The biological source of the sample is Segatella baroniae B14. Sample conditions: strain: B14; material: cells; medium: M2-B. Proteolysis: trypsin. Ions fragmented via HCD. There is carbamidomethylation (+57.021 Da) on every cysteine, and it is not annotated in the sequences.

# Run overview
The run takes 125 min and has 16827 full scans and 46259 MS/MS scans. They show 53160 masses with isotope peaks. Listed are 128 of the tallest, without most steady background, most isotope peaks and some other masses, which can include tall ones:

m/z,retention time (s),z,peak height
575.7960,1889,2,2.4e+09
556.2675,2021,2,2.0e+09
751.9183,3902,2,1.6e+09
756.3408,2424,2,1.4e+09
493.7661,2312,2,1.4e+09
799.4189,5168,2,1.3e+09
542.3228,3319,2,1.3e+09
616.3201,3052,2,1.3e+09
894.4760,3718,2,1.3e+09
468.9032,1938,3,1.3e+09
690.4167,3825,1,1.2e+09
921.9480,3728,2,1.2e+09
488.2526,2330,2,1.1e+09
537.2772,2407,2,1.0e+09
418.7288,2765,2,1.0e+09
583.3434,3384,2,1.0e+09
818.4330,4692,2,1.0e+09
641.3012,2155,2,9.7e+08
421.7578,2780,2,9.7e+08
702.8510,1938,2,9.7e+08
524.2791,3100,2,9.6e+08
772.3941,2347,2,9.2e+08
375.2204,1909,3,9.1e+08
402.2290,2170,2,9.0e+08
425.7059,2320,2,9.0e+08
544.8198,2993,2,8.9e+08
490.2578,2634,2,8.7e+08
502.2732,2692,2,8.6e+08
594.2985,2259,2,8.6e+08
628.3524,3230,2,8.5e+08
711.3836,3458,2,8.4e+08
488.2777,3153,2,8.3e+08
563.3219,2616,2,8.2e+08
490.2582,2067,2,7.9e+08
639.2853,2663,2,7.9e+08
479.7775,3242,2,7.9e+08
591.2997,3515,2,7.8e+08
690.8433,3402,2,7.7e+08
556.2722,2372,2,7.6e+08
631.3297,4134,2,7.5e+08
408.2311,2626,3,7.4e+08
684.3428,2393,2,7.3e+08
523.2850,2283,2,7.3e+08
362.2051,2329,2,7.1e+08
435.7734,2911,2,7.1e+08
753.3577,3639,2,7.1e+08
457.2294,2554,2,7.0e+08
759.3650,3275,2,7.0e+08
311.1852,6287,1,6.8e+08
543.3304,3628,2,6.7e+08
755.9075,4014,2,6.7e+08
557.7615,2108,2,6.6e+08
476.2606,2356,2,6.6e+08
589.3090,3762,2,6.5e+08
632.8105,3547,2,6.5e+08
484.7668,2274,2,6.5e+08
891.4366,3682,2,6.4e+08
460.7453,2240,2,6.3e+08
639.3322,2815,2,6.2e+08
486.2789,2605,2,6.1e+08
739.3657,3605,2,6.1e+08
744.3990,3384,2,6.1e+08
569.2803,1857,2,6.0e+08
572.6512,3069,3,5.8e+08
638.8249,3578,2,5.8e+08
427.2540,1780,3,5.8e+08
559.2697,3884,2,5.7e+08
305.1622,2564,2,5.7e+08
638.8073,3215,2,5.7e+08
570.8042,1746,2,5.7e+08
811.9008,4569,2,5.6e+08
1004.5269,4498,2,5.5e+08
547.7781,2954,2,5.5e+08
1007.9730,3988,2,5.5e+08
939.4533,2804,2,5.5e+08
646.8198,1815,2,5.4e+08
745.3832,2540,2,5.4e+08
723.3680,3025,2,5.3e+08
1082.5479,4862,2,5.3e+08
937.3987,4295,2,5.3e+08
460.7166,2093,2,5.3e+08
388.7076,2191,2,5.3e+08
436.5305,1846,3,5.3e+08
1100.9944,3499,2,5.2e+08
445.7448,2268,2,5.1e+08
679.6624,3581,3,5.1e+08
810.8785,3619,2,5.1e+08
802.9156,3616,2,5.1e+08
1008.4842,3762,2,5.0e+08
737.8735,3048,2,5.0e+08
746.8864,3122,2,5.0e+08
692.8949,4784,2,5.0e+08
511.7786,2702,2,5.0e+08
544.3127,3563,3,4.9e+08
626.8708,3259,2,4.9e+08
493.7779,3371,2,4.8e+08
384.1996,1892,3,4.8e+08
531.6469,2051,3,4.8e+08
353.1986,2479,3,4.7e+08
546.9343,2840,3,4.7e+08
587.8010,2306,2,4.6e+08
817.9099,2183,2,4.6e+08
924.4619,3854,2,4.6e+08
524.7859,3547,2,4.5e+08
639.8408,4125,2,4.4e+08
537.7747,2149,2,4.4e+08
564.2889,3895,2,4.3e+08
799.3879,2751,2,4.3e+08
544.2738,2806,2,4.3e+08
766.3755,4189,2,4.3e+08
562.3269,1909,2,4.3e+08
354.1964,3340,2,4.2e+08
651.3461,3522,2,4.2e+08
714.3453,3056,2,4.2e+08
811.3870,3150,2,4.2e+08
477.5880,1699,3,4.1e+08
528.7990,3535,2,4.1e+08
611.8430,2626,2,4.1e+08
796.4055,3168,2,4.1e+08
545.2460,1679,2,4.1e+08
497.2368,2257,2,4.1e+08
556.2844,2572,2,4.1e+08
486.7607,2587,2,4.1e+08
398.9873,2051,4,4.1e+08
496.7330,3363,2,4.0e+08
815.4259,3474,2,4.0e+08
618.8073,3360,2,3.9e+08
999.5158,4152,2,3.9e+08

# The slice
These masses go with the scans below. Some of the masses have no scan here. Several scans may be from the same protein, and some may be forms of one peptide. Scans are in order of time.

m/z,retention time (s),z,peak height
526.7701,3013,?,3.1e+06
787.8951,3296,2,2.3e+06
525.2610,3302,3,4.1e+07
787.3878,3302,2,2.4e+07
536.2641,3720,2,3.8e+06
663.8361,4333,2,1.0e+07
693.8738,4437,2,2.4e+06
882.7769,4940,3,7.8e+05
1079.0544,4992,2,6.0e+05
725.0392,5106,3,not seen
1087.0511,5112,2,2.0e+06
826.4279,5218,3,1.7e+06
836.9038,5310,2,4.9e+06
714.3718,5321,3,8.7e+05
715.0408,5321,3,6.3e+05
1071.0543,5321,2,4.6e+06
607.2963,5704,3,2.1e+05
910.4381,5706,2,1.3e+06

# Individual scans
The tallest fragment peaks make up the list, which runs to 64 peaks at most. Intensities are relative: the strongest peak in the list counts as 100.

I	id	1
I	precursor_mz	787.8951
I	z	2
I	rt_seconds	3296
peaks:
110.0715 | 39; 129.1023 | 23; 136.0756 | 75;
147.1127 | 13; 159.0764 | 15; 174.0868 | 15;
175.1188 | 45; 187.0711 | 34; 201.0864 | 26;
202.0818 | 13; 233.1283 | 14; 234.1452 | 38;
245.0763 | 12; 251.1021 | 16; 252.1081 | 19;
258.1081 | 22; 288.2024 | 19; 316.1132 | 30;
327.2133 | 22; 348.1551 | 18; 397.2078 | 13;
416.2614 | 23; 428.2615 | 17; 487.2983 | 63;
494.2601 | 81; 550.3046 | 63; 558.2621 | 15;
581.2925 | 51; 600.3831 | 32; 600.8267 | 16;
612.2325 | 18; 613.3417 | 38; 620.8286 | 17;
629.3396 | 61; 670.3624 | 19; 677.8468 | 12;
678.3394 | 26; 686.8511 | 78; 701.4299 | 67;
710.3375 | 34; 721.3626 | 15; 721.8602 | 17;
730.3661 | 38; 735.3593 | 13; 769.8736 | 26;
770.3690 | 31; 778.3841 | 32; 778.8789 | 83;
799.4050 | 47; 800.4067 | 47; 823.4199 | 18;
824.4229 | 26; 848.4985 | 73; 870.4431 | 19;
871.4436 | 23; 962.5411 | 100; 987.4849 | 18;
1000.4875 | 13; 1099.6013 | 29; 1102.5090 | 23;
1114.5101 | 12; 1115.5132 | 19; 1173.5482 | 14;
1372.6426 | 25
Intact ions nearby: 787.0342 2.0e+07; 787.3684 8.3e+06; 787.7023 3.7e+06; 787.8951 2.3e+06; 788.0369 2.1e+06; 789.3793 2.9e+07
Annotated peaks:
175.1188: y1
288.2024: y2
416.2614: y3
487.2983: y4
600.3831: y5
701.4299: y6
848.4985: y7
962.5411: y8
1099.6013: y9
550.3046: y9²⁺
600.8267: y10²⁺
629.3396: y11²⁺
686.8511: y12²⁺
730.3661: y13²⁺
202.0818: b2
612.2325: b6
620.8286: y11-NH3²⁺
677.8468: y12-H2O²⁺
678.3394: y12-NH3²⁺
721.3626: y13-H2O²⁺
721.8602: y13-NH3²⁺
174.0868: a2
778.3841: prec-H2O²⁺
778.8789: prec-NH3²⁺
159.0764: int. GT
252.1081: int. HN
110.0715: imm(H)
Best match: NSN(deam)GTHNFTIAQLR selected as M+1
How sure: high, 90%
From: Putative immunoreactive 43 kDa antigen PG32 (PBR_2501, D8DZE1, Segatella baroniae)

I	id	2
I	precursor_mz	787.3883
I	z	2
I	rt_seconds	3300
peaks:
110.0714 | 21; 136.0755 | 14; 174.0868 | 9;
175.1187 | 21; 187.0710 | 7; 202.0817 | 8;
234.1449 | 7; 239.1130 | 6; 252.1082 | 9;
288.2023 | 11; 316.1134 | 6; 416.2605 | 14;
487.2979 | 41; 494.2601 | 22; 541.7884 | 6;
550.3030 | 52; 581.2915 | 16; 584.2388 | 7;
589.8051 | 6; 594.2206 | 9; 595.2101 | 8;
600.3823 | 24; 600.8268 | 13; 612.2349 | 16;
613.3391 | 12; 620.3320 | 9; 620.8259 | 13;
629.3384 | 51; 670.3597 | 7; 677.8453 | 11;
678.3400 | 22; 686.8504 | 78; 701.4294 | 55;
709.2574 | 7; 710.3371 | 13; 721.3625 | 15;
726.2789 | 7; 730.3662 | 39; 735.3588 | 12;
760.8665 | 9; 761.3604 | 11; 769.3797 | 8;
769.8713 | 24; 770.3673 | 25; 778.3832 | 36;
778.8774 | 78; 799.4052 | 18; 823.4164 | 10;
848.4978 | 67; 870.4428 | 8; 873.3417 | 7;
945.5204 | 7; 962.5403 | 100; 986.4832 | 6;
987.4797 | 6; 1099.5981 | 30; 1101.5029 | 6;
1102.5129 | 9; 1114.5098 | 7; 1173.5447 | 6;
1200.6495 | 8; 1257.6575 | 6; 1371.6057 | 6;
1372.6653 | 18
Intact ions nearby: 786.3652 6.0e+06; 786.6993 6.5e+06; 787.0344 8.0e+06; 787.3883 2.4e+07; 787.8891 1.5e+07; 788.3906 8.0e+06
Annotated peaks:
175.1187: y1
288.2023: y2
416.2605: y3
487.2979: y4
600.3823: y5
701.4294: y6
848.4978: y7
962.5403: y8
1099.5981: y9
550.3030: y9²⁺
1200.6495: y10
600.8268: y10²⁺
1257.6575: y11
629.3384: y11²⁺
686.8504: y12²⁺
730.3662: y13²⁺
202.0817: b2
612.2349: b6
726.2789: b7
873.3417: b8
945.5204: y8-NH3
541.7884: y9-NH3²⁺
620.3320: y11-H2O²⁺
620.8259: y11-NH3²⁺
677.8453: y12-H2O²⁺
678.3400: y12-NH3²⁺
721.3625: y13-H2O²⁺
594.2206: b6-H2O
595.2101: b6-NH3
709.2574: b7-NH3
174.0868: a2
584.2388: a6
778.3832: prec-H2O²⁺
778.8774: prec-NH3²⁺
239.1130: int. TH
252.1082: int. HN
110.0714: imm(H)
Best match: NSN(deam)GTHNFTIAQLR
How sure: very high, 99%
From: Putative immunoreactive 43 kDa antigen PG32 (PBR_2501, D8DZE1, Segatella baroniae)

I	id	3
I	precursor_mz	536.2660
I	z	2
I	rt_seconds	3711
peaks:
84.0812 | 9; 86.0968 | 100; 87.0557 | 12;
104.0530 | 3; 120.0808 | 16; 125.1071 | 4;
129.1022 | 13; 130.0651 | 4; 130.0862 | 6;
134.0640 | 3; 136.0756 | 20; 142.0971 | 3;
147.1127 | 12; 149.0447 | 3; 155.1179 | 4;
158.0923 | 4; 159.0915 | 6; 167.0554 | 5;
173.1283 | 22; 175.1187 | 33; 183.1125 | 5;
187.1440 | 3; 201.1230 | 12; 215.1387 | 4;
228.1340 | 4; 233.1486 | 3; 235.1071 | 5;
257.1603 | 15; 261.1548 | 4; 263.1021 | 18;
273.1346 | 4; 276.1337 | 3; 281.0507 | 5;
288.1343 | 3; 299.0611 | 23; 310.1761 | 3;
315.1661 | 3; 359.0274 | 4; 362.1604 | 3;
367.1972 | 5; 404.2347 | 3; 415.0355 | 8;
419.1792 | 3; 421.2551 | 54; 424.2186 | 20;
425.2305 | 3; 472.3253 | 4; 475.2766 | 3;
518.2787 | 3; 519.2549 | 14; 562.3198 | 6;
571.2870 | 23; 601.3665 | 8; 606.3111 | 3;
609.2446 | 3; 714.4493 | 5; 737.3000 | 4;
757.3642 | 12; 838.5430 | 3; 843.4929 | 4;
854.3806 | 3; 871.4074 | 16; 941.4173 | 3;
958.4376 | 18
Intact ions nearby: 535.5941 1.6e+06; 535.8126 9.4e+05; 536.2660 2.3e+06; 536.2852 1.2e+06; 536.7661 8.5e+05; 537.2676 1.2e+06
Annotated peaks:
147.1127: y1
310.1761: y2
367.1972: y3
424.2186: y4
571.2870: y5
757.3642: y6
871.4074: y7
958.4376: y8
201.1230: b2
315.1661: b3
129.1022: y1-H2O
130.0862: y1-NH3
854.3806: y7-NH3
941.4173: y8-NH3
183.1125: b2-H2O
173.1283: a2
84.0812: imm(K-NH3)
86.0968: imm(L/I)
87.0557: imm(N)
120.0808: imm(F)
136.0756: imm(Y)
159.0915: imm(W)
Best match: LSNWFGGYK
How sure: very high, 99%
From: Putative immunoreactive 43 kDa antigen PG32 (PBR_2501, D8DZE1, Segatella baroniae)

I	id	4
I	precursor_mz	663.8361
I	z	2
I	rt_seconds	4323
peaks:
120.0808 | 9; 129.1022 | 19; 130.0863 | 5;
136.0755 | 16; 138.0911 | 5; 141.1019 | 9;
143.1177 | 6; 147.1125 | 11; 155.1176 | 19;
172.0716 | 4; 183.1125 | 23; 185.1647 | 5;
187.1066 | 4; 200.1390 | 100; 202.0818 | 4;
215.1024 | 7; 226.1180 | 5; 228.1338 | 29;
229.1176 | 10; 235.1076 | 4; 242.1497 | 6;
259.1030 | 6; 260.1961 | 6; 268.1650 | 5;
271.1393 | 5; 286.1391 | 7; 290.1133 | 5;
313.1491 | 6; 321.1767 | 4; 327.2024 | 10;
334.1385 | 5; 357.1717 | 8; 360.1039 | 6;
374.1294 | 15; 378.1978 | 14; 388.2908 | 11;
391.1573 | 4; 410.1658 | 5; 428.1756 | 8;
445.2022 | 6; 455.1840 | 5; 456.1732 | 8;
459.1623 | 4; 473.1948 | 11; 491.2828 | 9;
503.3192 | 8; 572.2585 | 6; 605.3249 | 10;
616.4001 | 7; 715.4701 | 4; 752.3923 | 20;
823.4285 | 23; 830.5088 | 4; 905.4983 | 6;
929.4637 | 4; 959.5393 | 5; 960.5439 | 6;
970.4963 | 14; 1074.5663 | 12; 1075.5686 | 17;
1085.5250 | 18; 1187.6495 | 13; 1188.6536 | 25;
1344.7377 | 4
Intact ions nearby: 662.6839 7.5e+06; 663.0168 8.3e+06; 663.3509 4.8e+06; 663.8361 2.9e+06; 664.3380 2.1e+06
Annotated peaks:
147.1125: y1
321.1767: y3
378.1978: y4
491.2828: y5
605.3249: y6
752.3923: y7
823.4285: y8
970.4963: y9
1085.5250: y10
242.1497: b3
129.1022: y1-H2O
130.0863: y1-NH3
286.1391: int. GID
334.1385: int. DFA
120.0808: imm(F)
Best match: AGIDFAFNLGSSK
How sure: very high, 99%
From: Putative immunoreactive 43 kDa antigen PG32 (PBR_2501, D8DZE1, Segatella baroniae)
Another precursor seems to contribute: NLVDSNGVIDEDVLDKLK, 3+, precursor 662.68. Ions: b2 228.1338, y2 260.1961, b3 327.2024, y3 388.2908, y4 503.3192, y5 616.4001, y6 715.4701, y8 959.5393, y9 1074.5663, y10 1187.6495

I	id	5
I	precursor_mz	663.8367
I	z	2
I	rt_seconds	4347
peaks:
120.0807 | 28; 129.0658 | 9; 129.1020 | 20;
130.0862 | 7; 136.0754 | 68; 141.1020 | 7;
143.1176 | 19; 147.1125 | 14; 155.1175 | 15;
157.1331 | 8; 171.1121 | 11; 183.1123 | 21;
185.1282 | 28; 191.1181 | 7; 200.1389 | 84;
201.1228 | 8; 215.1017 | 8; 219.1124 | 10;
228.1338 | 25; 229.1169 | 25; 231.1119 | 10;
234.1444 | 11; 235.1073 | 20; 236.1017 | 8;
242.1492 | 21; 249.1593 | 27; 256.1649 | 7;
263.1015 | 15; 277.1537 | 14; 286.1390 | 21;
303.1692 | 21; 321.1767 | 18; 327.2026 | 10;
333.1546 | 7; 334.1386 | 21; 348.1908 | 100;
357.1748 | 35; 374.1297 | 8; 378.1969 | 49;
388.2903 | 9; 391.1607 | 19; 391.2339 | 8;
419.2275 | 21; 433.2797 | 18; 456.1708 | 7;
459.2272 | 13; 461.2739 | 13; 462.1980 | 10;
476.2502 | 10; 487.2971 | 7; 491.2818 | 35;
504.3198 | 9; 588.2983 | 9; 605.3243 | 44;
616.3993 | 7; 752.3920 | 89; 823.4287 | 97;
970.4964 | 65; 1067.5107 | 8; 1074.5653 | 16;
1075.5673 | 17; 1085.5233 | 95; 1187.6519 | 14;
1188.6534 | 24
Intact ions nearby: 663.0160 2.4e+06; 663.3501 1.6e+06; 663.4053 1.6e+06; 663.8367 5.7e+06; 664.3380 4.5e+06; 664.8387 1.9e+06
The same precursor as scan 4 and at about the same time. Recurring here: scan 4's y3, y4, y5, y6, y7, y8, y9 and y10.
Annotated peaks:
147.1125: y1
234.1444: y2
321.1767: y3
378.1969: y4
491.2818: y5
605.3243: y6
303.1692: y6²⁺
752.3920: y7
823.4287: y8
970.4964: y9
1085.5233: y10
129.0658: b2
242.1492: b3
357.1748: b4
129.1020: y1-H2O
130.0862: y1-NH3
588.2983: y6-NH3
1067.5107: y10-H2O
143.1176: int. GI-CO
171.1121: int. GI
191.1181: int. FA-CO
201.1228: int. ID-CO
219.1124: int. FA
229.1169: int. ID
235.1073: int. DF-CO
263.1015: int. DF
286.1390: int. GID
333.1546: int. AFN
334.1386: int. DFA
120.0807: imm(F)
Best match: AGIDFAFNLGSSK
How sure: very high, 99%
From: Putative immunoreactive 43 kDa antigen PG32 (PBR_2501, D8DZE1, Segatella baroniae)
Another precursor seems to contribute: NLVDSNGVIDEDVLDKLK, 3+, precursor 662.68. Ions: b2 228.1338, b3 327.2026, y3 388.2903, y5 616.3993, y9 1074.5653, y10 1187.6519

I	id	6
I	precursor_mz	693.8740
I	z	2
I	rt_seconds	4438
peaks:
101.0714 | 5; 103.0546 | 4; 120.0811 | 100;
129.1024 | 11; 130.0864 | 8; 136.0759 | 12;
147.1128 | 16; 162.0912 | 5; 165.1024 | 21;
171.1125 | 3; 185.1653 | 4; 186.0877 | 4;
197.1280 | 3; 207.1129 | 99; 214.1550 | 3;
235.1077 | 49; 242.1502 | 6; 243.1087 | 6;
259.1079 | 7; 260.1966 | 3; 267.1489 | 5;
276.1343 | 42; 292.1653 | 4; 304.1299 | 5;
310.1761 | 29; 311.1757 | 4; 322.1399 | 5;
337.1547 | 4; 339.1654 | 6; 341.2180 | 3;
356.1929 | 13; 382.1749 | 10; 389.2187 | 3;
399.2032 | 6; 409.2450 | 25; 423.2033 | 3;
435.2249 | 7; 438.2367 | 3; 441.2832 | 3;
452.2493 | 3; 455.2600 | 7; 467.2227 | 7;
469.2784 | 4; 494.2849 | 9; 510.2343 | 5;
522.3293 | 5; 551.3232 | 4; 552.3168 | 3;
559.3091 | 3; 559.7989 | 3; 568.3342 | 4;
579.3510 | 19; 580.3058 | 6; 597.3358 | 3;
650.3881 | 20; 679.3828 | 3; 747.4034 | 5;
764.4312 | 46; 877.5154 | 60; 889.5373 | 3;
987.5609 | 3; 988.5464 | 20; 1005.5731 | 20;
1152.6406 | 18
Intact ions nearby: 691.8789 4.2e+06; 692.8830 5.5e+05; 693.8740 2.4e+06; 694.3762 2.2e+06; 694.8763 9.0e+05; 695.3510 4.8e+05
Annotated peaks:
147.1128: y1
310.1761: y2
409.2450: y3
522.3293: y4
579.3510: y5
650.3881: y6
764.4312: y7
877.5154: y8
1005.5731: y9
1152.6406: y10
235.1077: b2
382.1749: b3
510.2343: b4
129.1024: y1-H2O
130.0864: y1-NH3
292.1653: y2-H2O
747.4034: y7-NH3
988.5464: y9-NH3
207.1129: a2
171.1125: int. GI
186.0877: int. NA
214.1550: int. QL-CO
242.1502: int. QL
243.1087: int. NAG
276.1343: int. FQ
341.2180: int. AGIV
356.1929: int. QLN
389.2187: int. FQL
423.2033: int. FFQ
101.0714: imm(Q)
120.0811: imm(F)
136.0759: imm(Y)
Best match: SFFQLNAGIVYK
How sure: very high, 99%
From: Putative immunoreactive 43 kDa antigen PG32 (PBR_2501, D8DZE1, Segatella baroniae)

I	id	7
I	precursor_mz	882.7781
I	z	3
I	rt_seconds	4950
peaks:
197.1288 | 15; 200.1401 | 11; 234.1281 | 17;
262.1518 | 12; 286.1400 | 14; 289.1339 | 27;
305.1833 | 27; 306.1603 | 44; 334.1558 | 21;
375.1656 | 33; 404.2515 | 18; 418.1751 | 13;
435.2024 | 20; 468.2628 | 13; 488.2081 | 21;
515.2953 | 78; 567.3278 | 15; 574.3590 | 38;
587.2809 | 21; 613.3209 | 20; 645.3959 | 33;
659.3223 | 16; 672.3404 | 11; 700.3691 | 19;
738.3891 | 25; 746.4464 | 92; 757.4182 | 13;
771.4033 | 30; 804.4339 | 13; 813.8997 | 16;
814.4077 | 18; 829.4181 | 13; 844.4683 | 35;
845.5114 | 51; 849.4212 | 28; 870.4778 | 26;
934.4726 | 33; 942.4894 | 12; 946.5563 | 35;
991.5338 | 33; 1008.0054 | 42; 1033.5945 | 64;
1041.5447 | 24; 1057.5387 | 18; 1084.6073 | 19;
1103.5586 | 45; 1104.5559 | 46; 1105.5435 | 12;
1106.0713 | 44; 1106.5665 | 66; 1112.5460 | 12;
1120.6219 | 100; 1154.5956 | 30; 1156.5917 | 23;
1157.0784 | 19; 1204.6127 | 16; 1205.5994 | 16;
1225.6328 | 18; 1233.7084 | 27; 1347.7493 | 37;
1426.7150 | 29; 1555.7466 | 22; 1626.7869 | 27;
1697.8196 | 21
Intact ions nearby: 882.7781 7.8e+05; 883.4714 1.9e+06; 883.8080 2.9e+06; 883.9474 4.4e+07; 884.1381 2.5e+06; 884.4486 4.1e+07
Annotated peaks:
262.1518: y2
515.2953: y5
844.4683: y8
991.5338: y9
1154.5956: y10
1225.6328: y11
613.3209: y11²⁺
1426.7150: y13
1555.7466: y14
1626.7869: y15
813.8997: y15²⁺
1697.8196: y16
849.4212: y16²⁺
934.4726: y18²⁺
1008.0054: y19²⁺
1057.5387: y20²⁺
1106.0713: y21²⁺
1156.5917: y22²⁺
334.1558: b2
435.2024: b3
1105.5435: b20-H2O²⁺
306.1603: a2
814.4077: y15²⁺ iso1
1106.5665: y21²⁺ iso1
Best match: WFTPVFGLAAESNAYFSNKPGVSR selected as M+1
How sure: very high, 99%
From: Putative immunoreactive 43 kDa antigen PG32 (PBR_2501, D8DZE1, Segatella baroniae)

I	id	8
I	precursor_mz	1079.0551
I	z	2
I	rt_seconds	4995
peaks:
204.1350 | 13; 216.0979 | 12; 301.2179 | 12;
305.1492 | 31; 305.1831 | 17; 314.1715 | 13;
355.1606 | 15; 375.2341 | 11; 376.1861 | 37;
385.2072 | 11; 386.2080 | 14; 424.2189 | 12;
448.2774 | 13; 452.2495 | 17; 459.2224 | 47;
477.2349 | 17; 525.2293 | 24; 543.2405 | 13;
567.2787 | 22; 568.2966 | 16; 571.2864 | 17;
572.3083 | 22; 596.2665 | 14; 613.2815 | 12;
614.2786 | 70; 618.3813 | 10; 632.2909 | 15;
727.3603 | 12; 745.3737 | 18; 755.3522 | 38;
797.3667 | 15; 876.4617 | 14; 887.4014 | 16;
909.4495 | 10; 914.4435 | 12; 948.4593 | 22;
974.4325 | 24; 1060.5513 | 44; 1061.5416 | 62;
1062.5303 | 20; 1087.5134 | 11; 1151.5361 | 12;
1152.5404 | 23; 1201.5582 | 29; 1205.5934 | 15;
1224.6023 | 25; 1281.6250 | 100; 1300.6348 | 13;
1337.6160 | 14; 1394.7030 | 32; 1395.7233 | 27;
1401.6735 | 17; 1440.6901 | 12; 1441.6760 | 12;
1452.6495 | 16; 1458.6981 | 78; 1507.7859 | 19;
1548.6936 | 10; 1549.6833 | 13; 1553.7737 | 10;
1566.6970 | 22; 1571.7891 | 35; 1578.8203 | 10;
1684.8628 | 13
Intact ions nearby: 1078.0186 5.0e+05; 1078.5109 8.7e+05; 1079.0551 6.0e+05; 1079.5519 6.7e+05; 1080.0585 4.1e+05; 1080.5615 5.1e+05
Annotated peaks:
424.2189: y4
571.2864: y5
887.4014: y7
974.4325: y8
1087.5134: y9
1201.5582: y10
1300.6348: y11
1401.6735: y12
1458.6981: y13
1571.7891: y14
1684.8628: y15
1440.6901: y13-H2O
1441.6760: y13-NH3
1553.7737: y14-H2O
Best match: GLNTSLLGTVNLSNW(ox)FGGYK
How sure: moderate, 75%
Also possible: other (very low, 25%)
From: Putative immunoreactive 43 kDa antigen PG32 (PBR_2501, D8DZE1, Segatella baroniae), if the peptide is right

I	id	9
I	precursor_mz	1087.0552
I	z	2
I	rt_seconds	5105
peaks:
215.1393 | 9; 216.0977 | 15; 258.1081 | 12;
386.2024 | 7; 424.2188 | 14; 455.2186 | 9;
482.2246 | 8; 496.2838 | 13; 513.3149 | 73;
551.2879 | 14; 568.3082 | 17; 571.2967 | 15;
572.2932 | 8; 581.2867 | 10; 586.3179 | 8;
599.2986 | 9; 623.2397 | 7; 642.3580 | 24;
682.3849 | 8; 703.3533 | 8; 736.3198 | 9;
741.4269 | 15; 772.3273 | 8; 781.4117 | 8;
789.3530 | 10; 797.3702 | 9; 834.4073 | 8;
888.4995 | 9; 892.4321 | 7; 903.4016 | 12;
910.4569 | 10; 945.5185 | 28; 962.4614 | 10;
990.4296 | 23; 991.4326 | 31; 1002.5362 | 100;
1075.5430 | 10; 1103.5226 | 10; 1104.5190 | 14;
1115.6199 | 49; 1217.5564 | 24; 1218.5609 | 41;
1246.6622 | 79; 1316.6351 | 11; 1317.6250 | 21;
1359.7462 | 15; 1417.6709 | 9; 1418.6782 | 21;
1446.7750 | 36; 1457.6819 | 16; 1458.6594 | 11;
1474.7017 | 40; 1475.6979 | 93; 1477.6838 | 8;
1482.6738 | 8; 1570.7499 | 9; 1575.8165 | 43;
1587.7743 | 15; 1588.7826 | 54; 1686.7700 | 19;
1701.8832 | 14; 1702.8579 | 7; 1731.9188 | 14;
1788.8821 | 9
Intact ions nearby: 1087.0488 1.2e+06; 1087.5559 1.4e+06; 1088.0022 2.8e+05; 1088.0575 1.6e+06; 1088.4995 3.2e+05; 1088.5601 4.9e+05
Annotated peaks:
424.2188: y4
789.3530: y6
903.4016: y7
990.4296: y8
1103.5226: y9
1217.5564: y10
1316.6351: y11
1417.6709: y12
1474.7017: y13
1587.7743: y14
386.2024: b4
586.3179: b6
772.3273: y6-NH3
1457.6819: y13-NH3
1570.7499: y14-NH3
455.2186: b5-H2O
568.3082: b6-H2O
682.3849: b7-NH3
1788.8821: b17-H2O
Best match: GLNTSLLGTVNLSNW(diox)FGGYK
How sure: high, 90%
From: Putative immunoreactive 43 kDa antigen PG32 (PBR_2501, D8DZE1, Segatella baroniae)

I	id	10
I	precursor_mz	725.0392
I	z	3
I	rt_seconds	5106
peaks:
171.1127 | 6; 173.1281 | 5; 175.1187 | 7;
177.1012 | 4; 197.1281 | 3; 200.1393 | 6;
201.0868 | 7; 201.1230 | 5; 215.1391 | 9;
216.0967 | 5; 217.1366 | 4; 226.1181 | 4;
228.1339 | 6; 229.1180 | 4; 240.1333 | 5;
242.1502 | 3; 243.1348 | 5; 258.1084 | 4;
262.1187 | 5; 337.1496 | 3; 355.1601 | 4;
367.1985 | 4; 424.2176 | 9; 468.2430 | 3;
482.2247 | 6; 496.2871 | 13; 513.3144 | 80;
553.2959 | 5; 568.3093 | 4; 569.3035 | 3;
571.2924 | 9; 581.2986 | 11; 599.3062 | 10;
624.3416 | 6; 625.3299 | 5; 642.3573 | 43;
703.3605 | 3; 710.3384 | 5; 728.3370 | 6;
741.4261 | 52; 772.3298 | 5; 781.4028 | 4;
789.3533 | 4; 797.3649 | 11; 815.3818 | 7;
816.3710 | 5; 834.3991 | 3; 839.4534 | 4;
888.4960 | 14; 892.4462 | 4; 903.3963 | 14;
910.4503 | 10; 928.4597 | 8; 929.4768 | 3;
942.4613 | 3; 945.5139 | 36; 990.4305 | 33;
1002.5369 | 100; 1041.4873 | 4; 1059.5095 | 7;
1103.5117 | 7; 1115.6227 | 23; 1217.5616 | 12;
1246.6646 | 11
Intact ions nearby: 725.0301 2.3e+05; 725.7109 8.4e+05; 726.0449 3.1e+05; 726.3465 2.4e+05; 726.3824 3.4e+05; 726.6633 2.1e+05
Annotated peaks:
367.1985: y3
424.2176: y4
571.2924: y5
789.3533: y6
903.3963: y7
990.4305: y8
1103.5117: y9
1217.5616: y10
171.1127: b2
772.3298: y6-NH3
568.3093: b6-H2O
839.4534: b9-H2O
Best match: GLNTSLLGTVNLSNW(diox)FGGYK
How sure: low, 40%
Also possible: other (low, 60%)
From: Putative immunoreactive 43 kDa antigen PG32 (PBR_2501, D8DZE1, Segatella baroniae), if the peptide is right

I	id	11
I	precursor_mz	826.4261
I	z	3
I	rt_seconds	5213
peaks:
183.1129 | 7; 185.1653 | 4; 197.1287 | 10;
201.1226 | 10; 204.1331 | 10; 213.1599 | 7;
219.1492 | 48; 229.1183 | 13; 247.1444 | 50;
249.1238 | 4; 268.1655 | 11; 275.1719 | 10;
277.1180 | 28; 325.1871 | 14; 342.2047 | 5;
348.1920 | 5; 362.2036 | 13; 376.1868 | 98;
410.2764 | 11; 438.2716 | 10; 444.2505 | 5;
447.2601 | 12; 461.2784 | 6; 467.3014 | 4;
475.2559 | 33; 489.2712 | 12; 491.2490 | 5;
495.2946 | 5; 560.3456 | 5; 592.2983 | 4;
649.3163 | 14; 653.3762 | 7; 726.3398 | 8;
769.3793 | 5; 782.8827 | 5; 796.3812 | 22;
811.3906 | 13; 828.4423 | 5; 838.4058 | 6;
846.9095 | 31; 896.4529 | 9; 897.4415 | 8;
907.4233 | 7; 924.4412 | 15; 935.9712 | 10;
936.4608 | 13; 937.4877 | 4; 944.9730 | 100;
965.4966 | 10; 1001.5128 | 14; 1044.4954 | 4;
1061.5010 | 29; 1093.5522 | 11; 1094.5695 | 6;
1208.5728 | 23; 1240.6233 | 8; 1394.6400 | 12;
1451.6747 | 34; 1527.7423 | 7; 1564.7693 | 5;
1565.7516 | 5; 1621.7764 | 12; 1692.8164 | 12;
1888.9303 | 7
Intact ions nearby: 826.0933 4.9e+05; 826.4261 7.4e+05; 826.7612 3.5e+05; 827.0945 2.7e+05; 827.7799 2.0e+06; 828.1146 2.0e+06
Annotated peaks:
204.1331: y2
275.1719: y3
362.2036: y4
491.2490: y5
592.2983: y6
649.3163: y7
796.3812: y8
924.4412: y9
1061.5010: y10
1208.5728: y11
1394.6400: y12
1451.6747: y13
726.3398: y13²⁺
1564.7693: y14
782.8827: y14²⁺
1621.7764: y15
811.3906: y15²⁺
1692.8164: y16
846.9095: y16²⁺
896.4529: y17²⁺
1888.9303: y18
944.9730: y18²⁺
1001.5128: y19²⁺
247.1444: b2
376.1868: b3
475.2559: b4
907.4233: y9-NH3
838.4058: y16-NH3²⁺
935.9712: y18-H2O²⁺
936.4608: y18-NH3²⁺
219.1492: a2
348.1920: a3
447.2601: a4
185.1653: int. VI-CO
197.1287: int. PV
201.1226: int. EV-CO
213.1599: int. VI
229.1183: int. EV
249.1238: int. FE-CO
268.1655: int. PVA
277.1180: int. FE
325.1871: int. PVAG
342.2047: int. EVI
438.2716: int. PVAGL
489.2712: int. FEVI
495.2946: int. PVAGLG
Best match: VFEVIPVAGLGWFHQFGTESAGK selected as M+1
How sure: very high, 99%
From: Putative immunoreactive 43 kDa antigen PG32 (PBR_2501, D8DZE1, Segatella baroniae)

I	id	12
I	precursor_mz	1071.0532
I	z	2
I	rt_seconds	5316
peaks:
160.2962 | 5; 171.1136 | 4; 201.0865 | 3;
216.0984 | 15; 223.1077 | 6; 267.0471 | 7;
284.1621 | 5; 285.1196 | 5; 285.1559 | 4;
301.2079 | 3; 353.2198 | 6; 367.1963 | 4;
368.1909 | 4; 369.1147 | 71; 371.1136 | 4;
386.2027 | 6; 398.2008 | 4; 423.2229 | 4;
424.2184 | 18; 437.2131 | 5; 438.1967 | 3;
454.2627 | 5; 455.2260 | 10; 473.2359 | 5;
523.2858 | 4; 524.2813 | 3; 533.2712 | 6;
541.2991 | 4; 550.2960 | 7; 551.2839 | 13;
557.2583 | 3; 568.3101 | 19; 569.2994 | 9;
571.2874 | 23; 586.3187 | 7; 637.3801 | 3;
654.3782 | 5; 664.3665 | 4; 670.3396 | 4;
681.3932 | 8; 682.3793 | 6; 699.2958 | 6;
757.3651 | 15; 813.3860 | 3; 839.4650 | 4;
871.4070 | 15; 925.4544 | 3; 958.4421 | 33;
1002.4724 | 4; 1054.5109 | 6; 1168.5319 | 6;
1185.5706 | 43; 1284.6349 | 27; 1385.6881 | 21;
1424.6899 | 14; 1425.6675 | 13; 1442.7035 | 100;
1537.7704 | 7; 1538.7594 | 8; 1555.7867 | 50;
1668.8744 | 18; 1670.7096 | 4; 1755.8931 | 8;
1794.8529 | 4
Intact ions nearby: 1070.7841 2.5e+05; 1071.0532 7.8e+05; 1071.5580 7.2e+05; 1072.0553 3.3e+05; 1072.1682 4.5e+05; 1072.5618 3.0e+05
Relative to scan 9, the neutral mass is about 32.00 Da lighter. Recurring here: scan 9's b4, b6 and y4. Moved by the same mass: scan 9's y6 to 757.3651, y7 to 871.4070, y8 to 958.4421, y10 to 1185.5706, y11 to 1284.6349.
Annotated peaks:
367.1963: y3
424.2184: y4
571.2874: y5
757.3651: y6
871.4070: y7
958.4421: y8
1185.5706: y10
1284.6349: y11
1385.6881: y12
1442.7035: y13
1555.7867: y14
1668.8744: y15
1755.8931: y16
171.1136: b2
285.1559: b3
386.2027: b4
473.2359: b5
586.3187: b6
1168.5319: y10-NH3
1424.6899: y13-H2O
1425.6675: y13-NH3
1537.7704: y14-H2O
1538.7594: y14-NH3
368.1909: b4-H2O
455.2260: b5-H2O
568.3101: b6-H2O
681.3932: b7-H2O
682.3793: b7-NH3
839.4650: b9-H2O
216.0984: int. NT
Best match: GLNTSLLGTVNLSNWFGGYK
How sure: very high, 99%
From: Putative immunoreactive 43 kDa antigen PG32 (PBR_2501, D8DZE1, Segatella baroniae)

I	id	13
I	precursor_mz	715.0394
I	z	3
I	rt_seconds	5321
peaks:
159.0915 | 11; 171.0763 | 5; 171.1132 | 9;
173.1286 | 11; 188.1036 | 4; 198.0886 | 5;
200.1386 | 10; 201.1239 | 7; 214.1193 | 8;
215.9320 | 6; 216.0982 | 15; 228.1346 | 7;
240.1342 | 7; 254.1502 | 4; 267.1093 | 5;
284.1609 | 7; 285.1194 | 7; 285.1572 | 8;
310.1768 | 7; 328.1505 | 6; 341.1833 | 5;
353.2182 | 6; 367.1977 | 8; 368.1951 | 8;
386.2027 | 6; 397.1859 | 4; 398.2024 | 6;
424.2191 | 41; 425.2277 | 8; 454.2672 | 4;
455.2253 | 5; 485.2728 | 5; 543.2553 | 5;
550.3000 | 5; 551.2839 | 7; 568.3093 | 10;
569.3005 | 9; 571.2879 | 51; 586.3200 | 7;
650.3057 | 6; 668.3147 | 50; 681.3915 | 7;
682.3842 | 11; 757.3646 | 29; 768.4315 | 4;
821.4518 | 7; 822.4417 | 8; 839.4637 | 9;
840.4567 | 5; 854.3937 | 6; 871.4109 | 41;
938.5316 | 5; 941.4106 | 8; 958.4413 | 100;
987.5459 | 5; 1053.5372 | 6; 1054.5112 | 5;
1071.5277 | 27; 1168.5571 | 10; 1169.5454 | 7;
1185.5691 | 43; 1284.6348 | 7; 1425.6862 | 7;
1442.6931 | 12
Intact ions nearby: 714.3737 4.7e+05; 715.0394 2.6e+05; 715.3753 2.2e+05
Annotated peaks:
310.1768: y2
367.1977: y3
424.2191: y4
571.2879: y5
757.3646: y6
871.4109: y7
958.4413: y8
1071.5277: y9
1185.5691: y10
1284.6348: y11
1442.6931: y13
171.1132: b2
285.1572: b3
386.2027: b4
586.3200: b6
941.4106: y8-NH3
1425.6862: y13-NH3
368.1951: b4-H2O
455.2253: b5-H2O
568.3093: b6-H2O
681.3915: b7-H2O
682.3842: b7-NH3
839.4637: b9-H2O
938.5316: b10-H2O
173.1286: int. SL-CO
188.1036: int. NT-CO
198.0886: int. NT-H2O
200.1386: int. LN-CO
201.1239: int. SL
214.1193: int. VN
216.0982: int. NT
228.1346: int. LN
159.0915: imm(W)
Best match: GLNTSLLGTVNLSNWFGGYK selected as M+2
How sure: very high, 99%
From: Putative immunoreactive 43 kDa antigen PG32 (PBR_2501, D8DZE1, Segatella baroniae)

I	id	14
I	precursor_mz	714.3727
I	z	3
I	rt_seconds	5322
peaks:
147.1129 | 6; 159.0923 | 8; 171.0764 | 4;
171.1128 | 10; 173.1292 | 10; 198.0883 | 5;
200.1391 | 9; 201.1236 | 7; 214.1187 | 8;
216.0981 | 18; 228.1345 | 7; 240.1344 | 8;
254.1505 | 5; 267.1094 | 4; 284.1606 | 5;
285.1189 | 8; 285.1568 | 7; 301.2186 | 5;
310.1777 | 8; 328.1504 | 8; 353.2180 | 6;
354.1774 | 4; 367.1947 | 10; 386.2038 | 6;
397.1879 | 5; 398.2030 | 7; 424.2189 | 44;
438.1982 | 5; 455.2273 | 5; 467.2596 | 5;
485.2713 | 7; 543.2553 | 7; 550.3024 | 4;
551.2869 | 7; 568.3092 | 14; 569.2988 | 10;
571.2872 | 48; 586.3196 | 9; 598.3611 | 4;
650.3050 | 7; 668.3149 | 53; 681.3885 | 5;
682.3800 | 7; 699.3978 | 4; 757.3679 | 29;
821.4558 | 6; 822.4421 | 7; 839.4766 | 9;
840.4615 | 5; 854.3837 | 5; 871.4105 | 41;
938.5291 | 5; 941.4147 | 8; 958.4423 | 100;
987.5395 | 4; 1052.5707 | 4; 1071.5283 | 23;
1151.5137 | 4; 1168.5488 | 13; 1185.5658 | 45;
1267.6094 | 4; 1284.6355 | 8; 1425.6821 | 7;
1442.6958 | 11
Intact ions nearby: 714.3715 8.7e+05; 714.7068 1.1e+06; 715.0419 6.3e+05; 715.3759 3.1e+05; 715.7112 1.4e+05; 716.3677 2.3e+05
The same neutral mass as scan 12, in a different charge state and at about the same time. Shared peaks include scan 12's y4, y5, y6, y7, y8, y10, y11 and y13.
Annotated peaks:
147.1129: y1
310.1777: y2
367.1947: y3
424.2189: y4
571.2872: y5
757.3679: y6
871.4105: y7
958.4423: y8
1071.5283: y9
1185.5658: y10
1284.6355: y11
1442.6958: y13
171.1128: b2
285.1568: b3
386.2038: b4
586.3196: b6
699.3978: b7
854.3837: y7-NH3
941.4147: y8-NH3
1168.5488: y10-NH3
1267.6094: y11-NH3
1425.6821: y13-NH3
455.2273: b5-H2O
568.3092: b6-H2O
569.2988: b6-NH3
681.3885: b7-H2O
682.3800: b7-NH3
938.5291: b10-H2O
1052.5707: b11-H2O
173.1292: int. SL-CO
198.0883: int. NT-H2O
200.1391: int. LN-CO
201.1236: int. SL
214.1187: int. VN
216.0981: int. NT
228.1345: int. LN
159.0923: imm(W)
Best match: GLNTSLLGTVNLSNWFGGYK
How sure: very high, 99%
From: Putative immunoreactive 43 kDa antigen PG32 (PBR_2501, D8DZE1, Segatella baroniae)

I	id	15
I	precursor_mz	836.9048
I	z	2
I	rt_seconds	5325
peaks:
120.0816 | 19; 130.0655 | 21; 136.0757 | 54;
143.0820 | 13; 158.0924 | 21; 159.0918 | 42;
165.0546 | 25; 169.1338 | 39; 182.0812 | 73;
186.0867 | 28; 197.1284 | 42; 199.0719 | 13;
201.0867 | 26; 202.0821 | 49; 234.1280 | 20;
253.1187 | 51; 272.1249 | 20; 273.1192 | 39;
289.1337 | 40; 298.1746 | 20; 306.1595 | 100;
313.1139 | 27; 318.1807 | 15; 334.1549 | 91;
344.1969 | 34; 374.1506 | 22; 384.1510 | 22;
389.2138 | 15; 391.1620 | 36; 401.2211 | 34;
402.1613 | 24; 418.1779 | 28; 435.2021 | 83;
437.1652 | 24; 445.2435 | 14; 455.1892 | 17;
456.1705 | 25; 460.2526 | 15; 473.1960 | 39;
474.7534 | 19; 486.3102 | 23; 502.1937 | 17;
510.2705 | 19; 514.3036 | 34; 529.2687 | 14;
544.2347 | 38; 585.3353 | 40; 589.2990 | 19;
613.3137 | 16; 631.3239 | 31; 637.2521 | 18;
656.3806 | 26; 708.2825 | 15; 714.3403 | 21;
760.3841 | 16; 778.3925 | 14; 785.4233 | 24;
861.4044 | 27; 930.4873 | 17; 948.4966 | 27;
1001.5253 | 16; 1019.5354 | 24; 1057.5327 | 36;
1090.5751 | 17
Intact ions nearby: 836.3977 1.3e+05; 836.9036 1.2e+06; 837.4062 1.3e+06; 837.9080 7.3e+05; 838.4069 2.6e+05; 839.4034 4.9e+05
Annotated peaks:
182.0812: y1
253.1187: y2
334.1549: b2
435.2021: b3
631.3239: b5
778.3925: b6
948.4966: b8
1019.5354: b9
1090.5751: b10
437.1652: y4-NH3
637.2521: y6-NH3
708.2825: y7-NH3
613.3137: b5-H2O
760.3841: b6-H2O
930.4873: b8-H2O
1001.5253: b9-H2O
306.1595: a2
272.1249: int. AAE
273.1192: int. SNA
298.1746: int. TPV
318.1807: int. FGL
344.1969: int. PVF
401.2211: int. PVFG
402.1613: int. AESN
445.2435: int. FTPV
514.3036: int. PVFGL
585.3353: int. PVFGLA
120.0816: imm(F)
136.0757: imm(Y)
159.0918: imm(W)
Best match: WFTPVFGLAAESNAY
How sure: very high, 99%
From: Putative immunoreactive 43 kDa antigen PG32 (PBR_2501, D8DZE1, Segatella baroniae)

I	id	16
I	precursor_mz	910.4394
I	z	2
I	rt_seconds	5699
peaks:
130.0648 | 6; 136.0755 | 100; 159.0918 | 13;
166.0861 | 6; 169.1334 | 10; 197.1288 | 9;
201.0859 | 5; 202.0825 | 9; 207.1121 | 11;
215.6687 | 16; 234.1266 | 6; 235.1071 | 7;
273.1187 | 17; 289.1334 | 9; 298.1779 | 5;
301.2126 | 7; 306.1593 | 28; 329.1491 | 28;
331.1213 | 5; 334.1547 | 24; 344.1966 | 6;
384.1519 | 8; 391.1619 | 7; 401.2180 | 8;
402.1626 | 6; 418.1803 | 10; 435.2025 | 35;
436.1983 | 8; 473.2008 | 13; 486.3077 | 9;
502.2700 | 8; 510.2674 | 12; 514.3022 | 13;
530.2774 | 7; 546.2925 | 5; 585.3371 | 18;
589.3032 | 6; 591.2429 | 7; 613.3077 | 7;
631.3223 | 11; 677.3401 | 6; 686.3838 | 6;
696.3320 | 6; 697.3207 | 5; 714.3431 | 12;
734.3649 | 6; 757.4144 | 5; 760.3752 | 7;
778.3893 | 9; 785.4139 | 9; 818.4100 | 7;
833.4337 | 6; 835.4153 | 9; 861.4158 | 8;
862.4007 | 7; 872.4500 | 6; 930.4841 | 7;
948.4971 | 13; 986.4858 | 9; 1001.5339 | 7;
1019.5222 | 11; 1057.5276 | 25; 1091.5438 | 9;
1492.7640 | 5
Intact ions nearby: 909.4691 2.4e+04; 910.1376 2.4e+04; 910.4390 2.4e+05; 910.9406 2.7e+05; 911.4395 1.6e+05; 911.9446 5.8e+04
Against scan 15, the neutral mass is about 147.07 Da heavier. The peaks in common include that scan's b2, b3, b5, b6 and b8. Moved by the same mass: scan 15's y1 to 329.1491 (y2 here).
Annotated peaks:
166.0861: y1
329.1491: y2
334.1547: b2
435.2025: b3
631.3223: b5
778.3893: b6
835.4153: b7
948.4971: b8
613.3077: b5-H2O
760.3752: b6-H2O
930.4841: b8-H2O
306.1593: a2
169.1334: int. PV-CO
197.1288: int. PV
201.0859: int. AE
202.0825: int. SN
207.1121: int. AY-CO
235.1071: int. AY
273.1187: int. SNA
298.1779: int. TPV
344.1966: int. PVF
401.2180: int. PVFG
402.1626: int. AESN
514.3022: int. PVFGL
585.3371: int. PVFGLA
136.0755: imm(Y)
159.0918: imm(W)
Best match: WFTPVFGLAAESNAYF
How sure: very high, 99%
From: Putative immunoreactive 43 kDa antigen PG32 (PBR_2501, D8DZE1, Segatella baroniae)

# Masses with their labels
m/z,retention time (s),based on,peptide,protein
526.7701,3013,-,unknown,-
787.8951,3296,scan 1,NSN(deam)GTHNFTIAQLR selected as M+1,Putative immunoreactive 43 kDa antigen PG32 (D8DZE1)
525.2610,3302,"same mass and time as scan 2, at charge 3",NSN(deam)GTHNFTIAQLR,Putative immunoreactive 43 kDa antigen PG32 (D8DZE1)
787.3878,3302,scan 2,NSN(deam)GTHNFTIAQLR,Putative immunoreactive 43 kDa antigen PG32 (D8DZE1)
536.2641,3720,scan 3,LSNWFGGYK,Putative immunoreactive 43 kDa antigen PG32 (D8DZE1)
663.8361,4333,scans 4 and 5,AGIDFAFNLGSSK,Putative immunoreactive 43 kDa antigen PG32 (D8DZE1)
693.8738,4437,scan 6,SFFQLNAGIVYK,Putative immunoreactive 43 kDa antigen PG32 (D8DZE1)
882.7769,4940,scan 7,WFTPVFGLAAESNAYFSNKPGVSR selected as M+1,Putative immunoreactive 43 kDa antigen PG32 (D8DZE1)
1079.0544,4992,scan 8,GLNTSLLGTVNLSNW(ox)FGGYK (uncertain),"Putative immunoreactive 43 kDa antigen PG32 (D8DZE1), if the peptide is right"
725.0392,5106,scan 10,GLNTSLLGTVNLSNW(diox)FGGYK (only a guess),"Putative immunoreactive 43 kDa antigen PG32 (D8DZE1), if the peptide is right"
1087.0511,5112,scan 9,GLNTSLLGTVNLSNW(diox)FGGYK,Putative immunoreactive 43 kDa antigen PG32 (D8DZE1)
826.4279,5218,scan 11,VFEVIPVAGLGWFHQFGTESAGK selected as M+1,Putative immunoreactive 43 kDa antigen PG32 (D8DZE1)
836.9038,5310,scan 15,WFTPVFGLAAESNAY,Putative immunoreactive 43 kDa antigen PG32 (D8DZE1)
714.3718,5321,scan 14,GLNTSLLGTVNLSNWFGGYK,Putative immunoreactive 43 kDa antigen PG32 (D8DZE1)
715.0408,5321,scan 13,GLNTSLLGTVNLSNWFGGYK selected as M+2,Putative immunoreactive 43 kDa antigen PG32 (D8DZE1)
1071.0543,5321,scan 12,GLNTSLLGTVNLSNWFGGYK,Putative immunoreactive 43 kDa antigen PG32 (D8DZE1)
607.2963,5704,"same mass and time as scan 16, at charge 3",WFTPVFGLAAESNAYF,Putative immunoreactive 43 kDa antigen PG32 (D8DZE1)
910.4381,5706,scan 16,WFTPVFGLAAESNAYF,Putative immunoreactive 43 kDa antigen PG32 (D8DZE1)

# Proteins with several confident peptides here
- Scans 1, 2, 3, 4, 5, 6, 7, 9, 11, 12, 13, 14, 15 and 16: 9 peptides of Putative immunoreactive 43 kDa antigen PG32 (PBR_2501, D8DZE1, Segatella baroniae). These scans cover residues 63-86, 92-111, 116-138, 147-159, 189-200 and 203-216 of its 378 residues. Scans 8 and 10 may belong here too.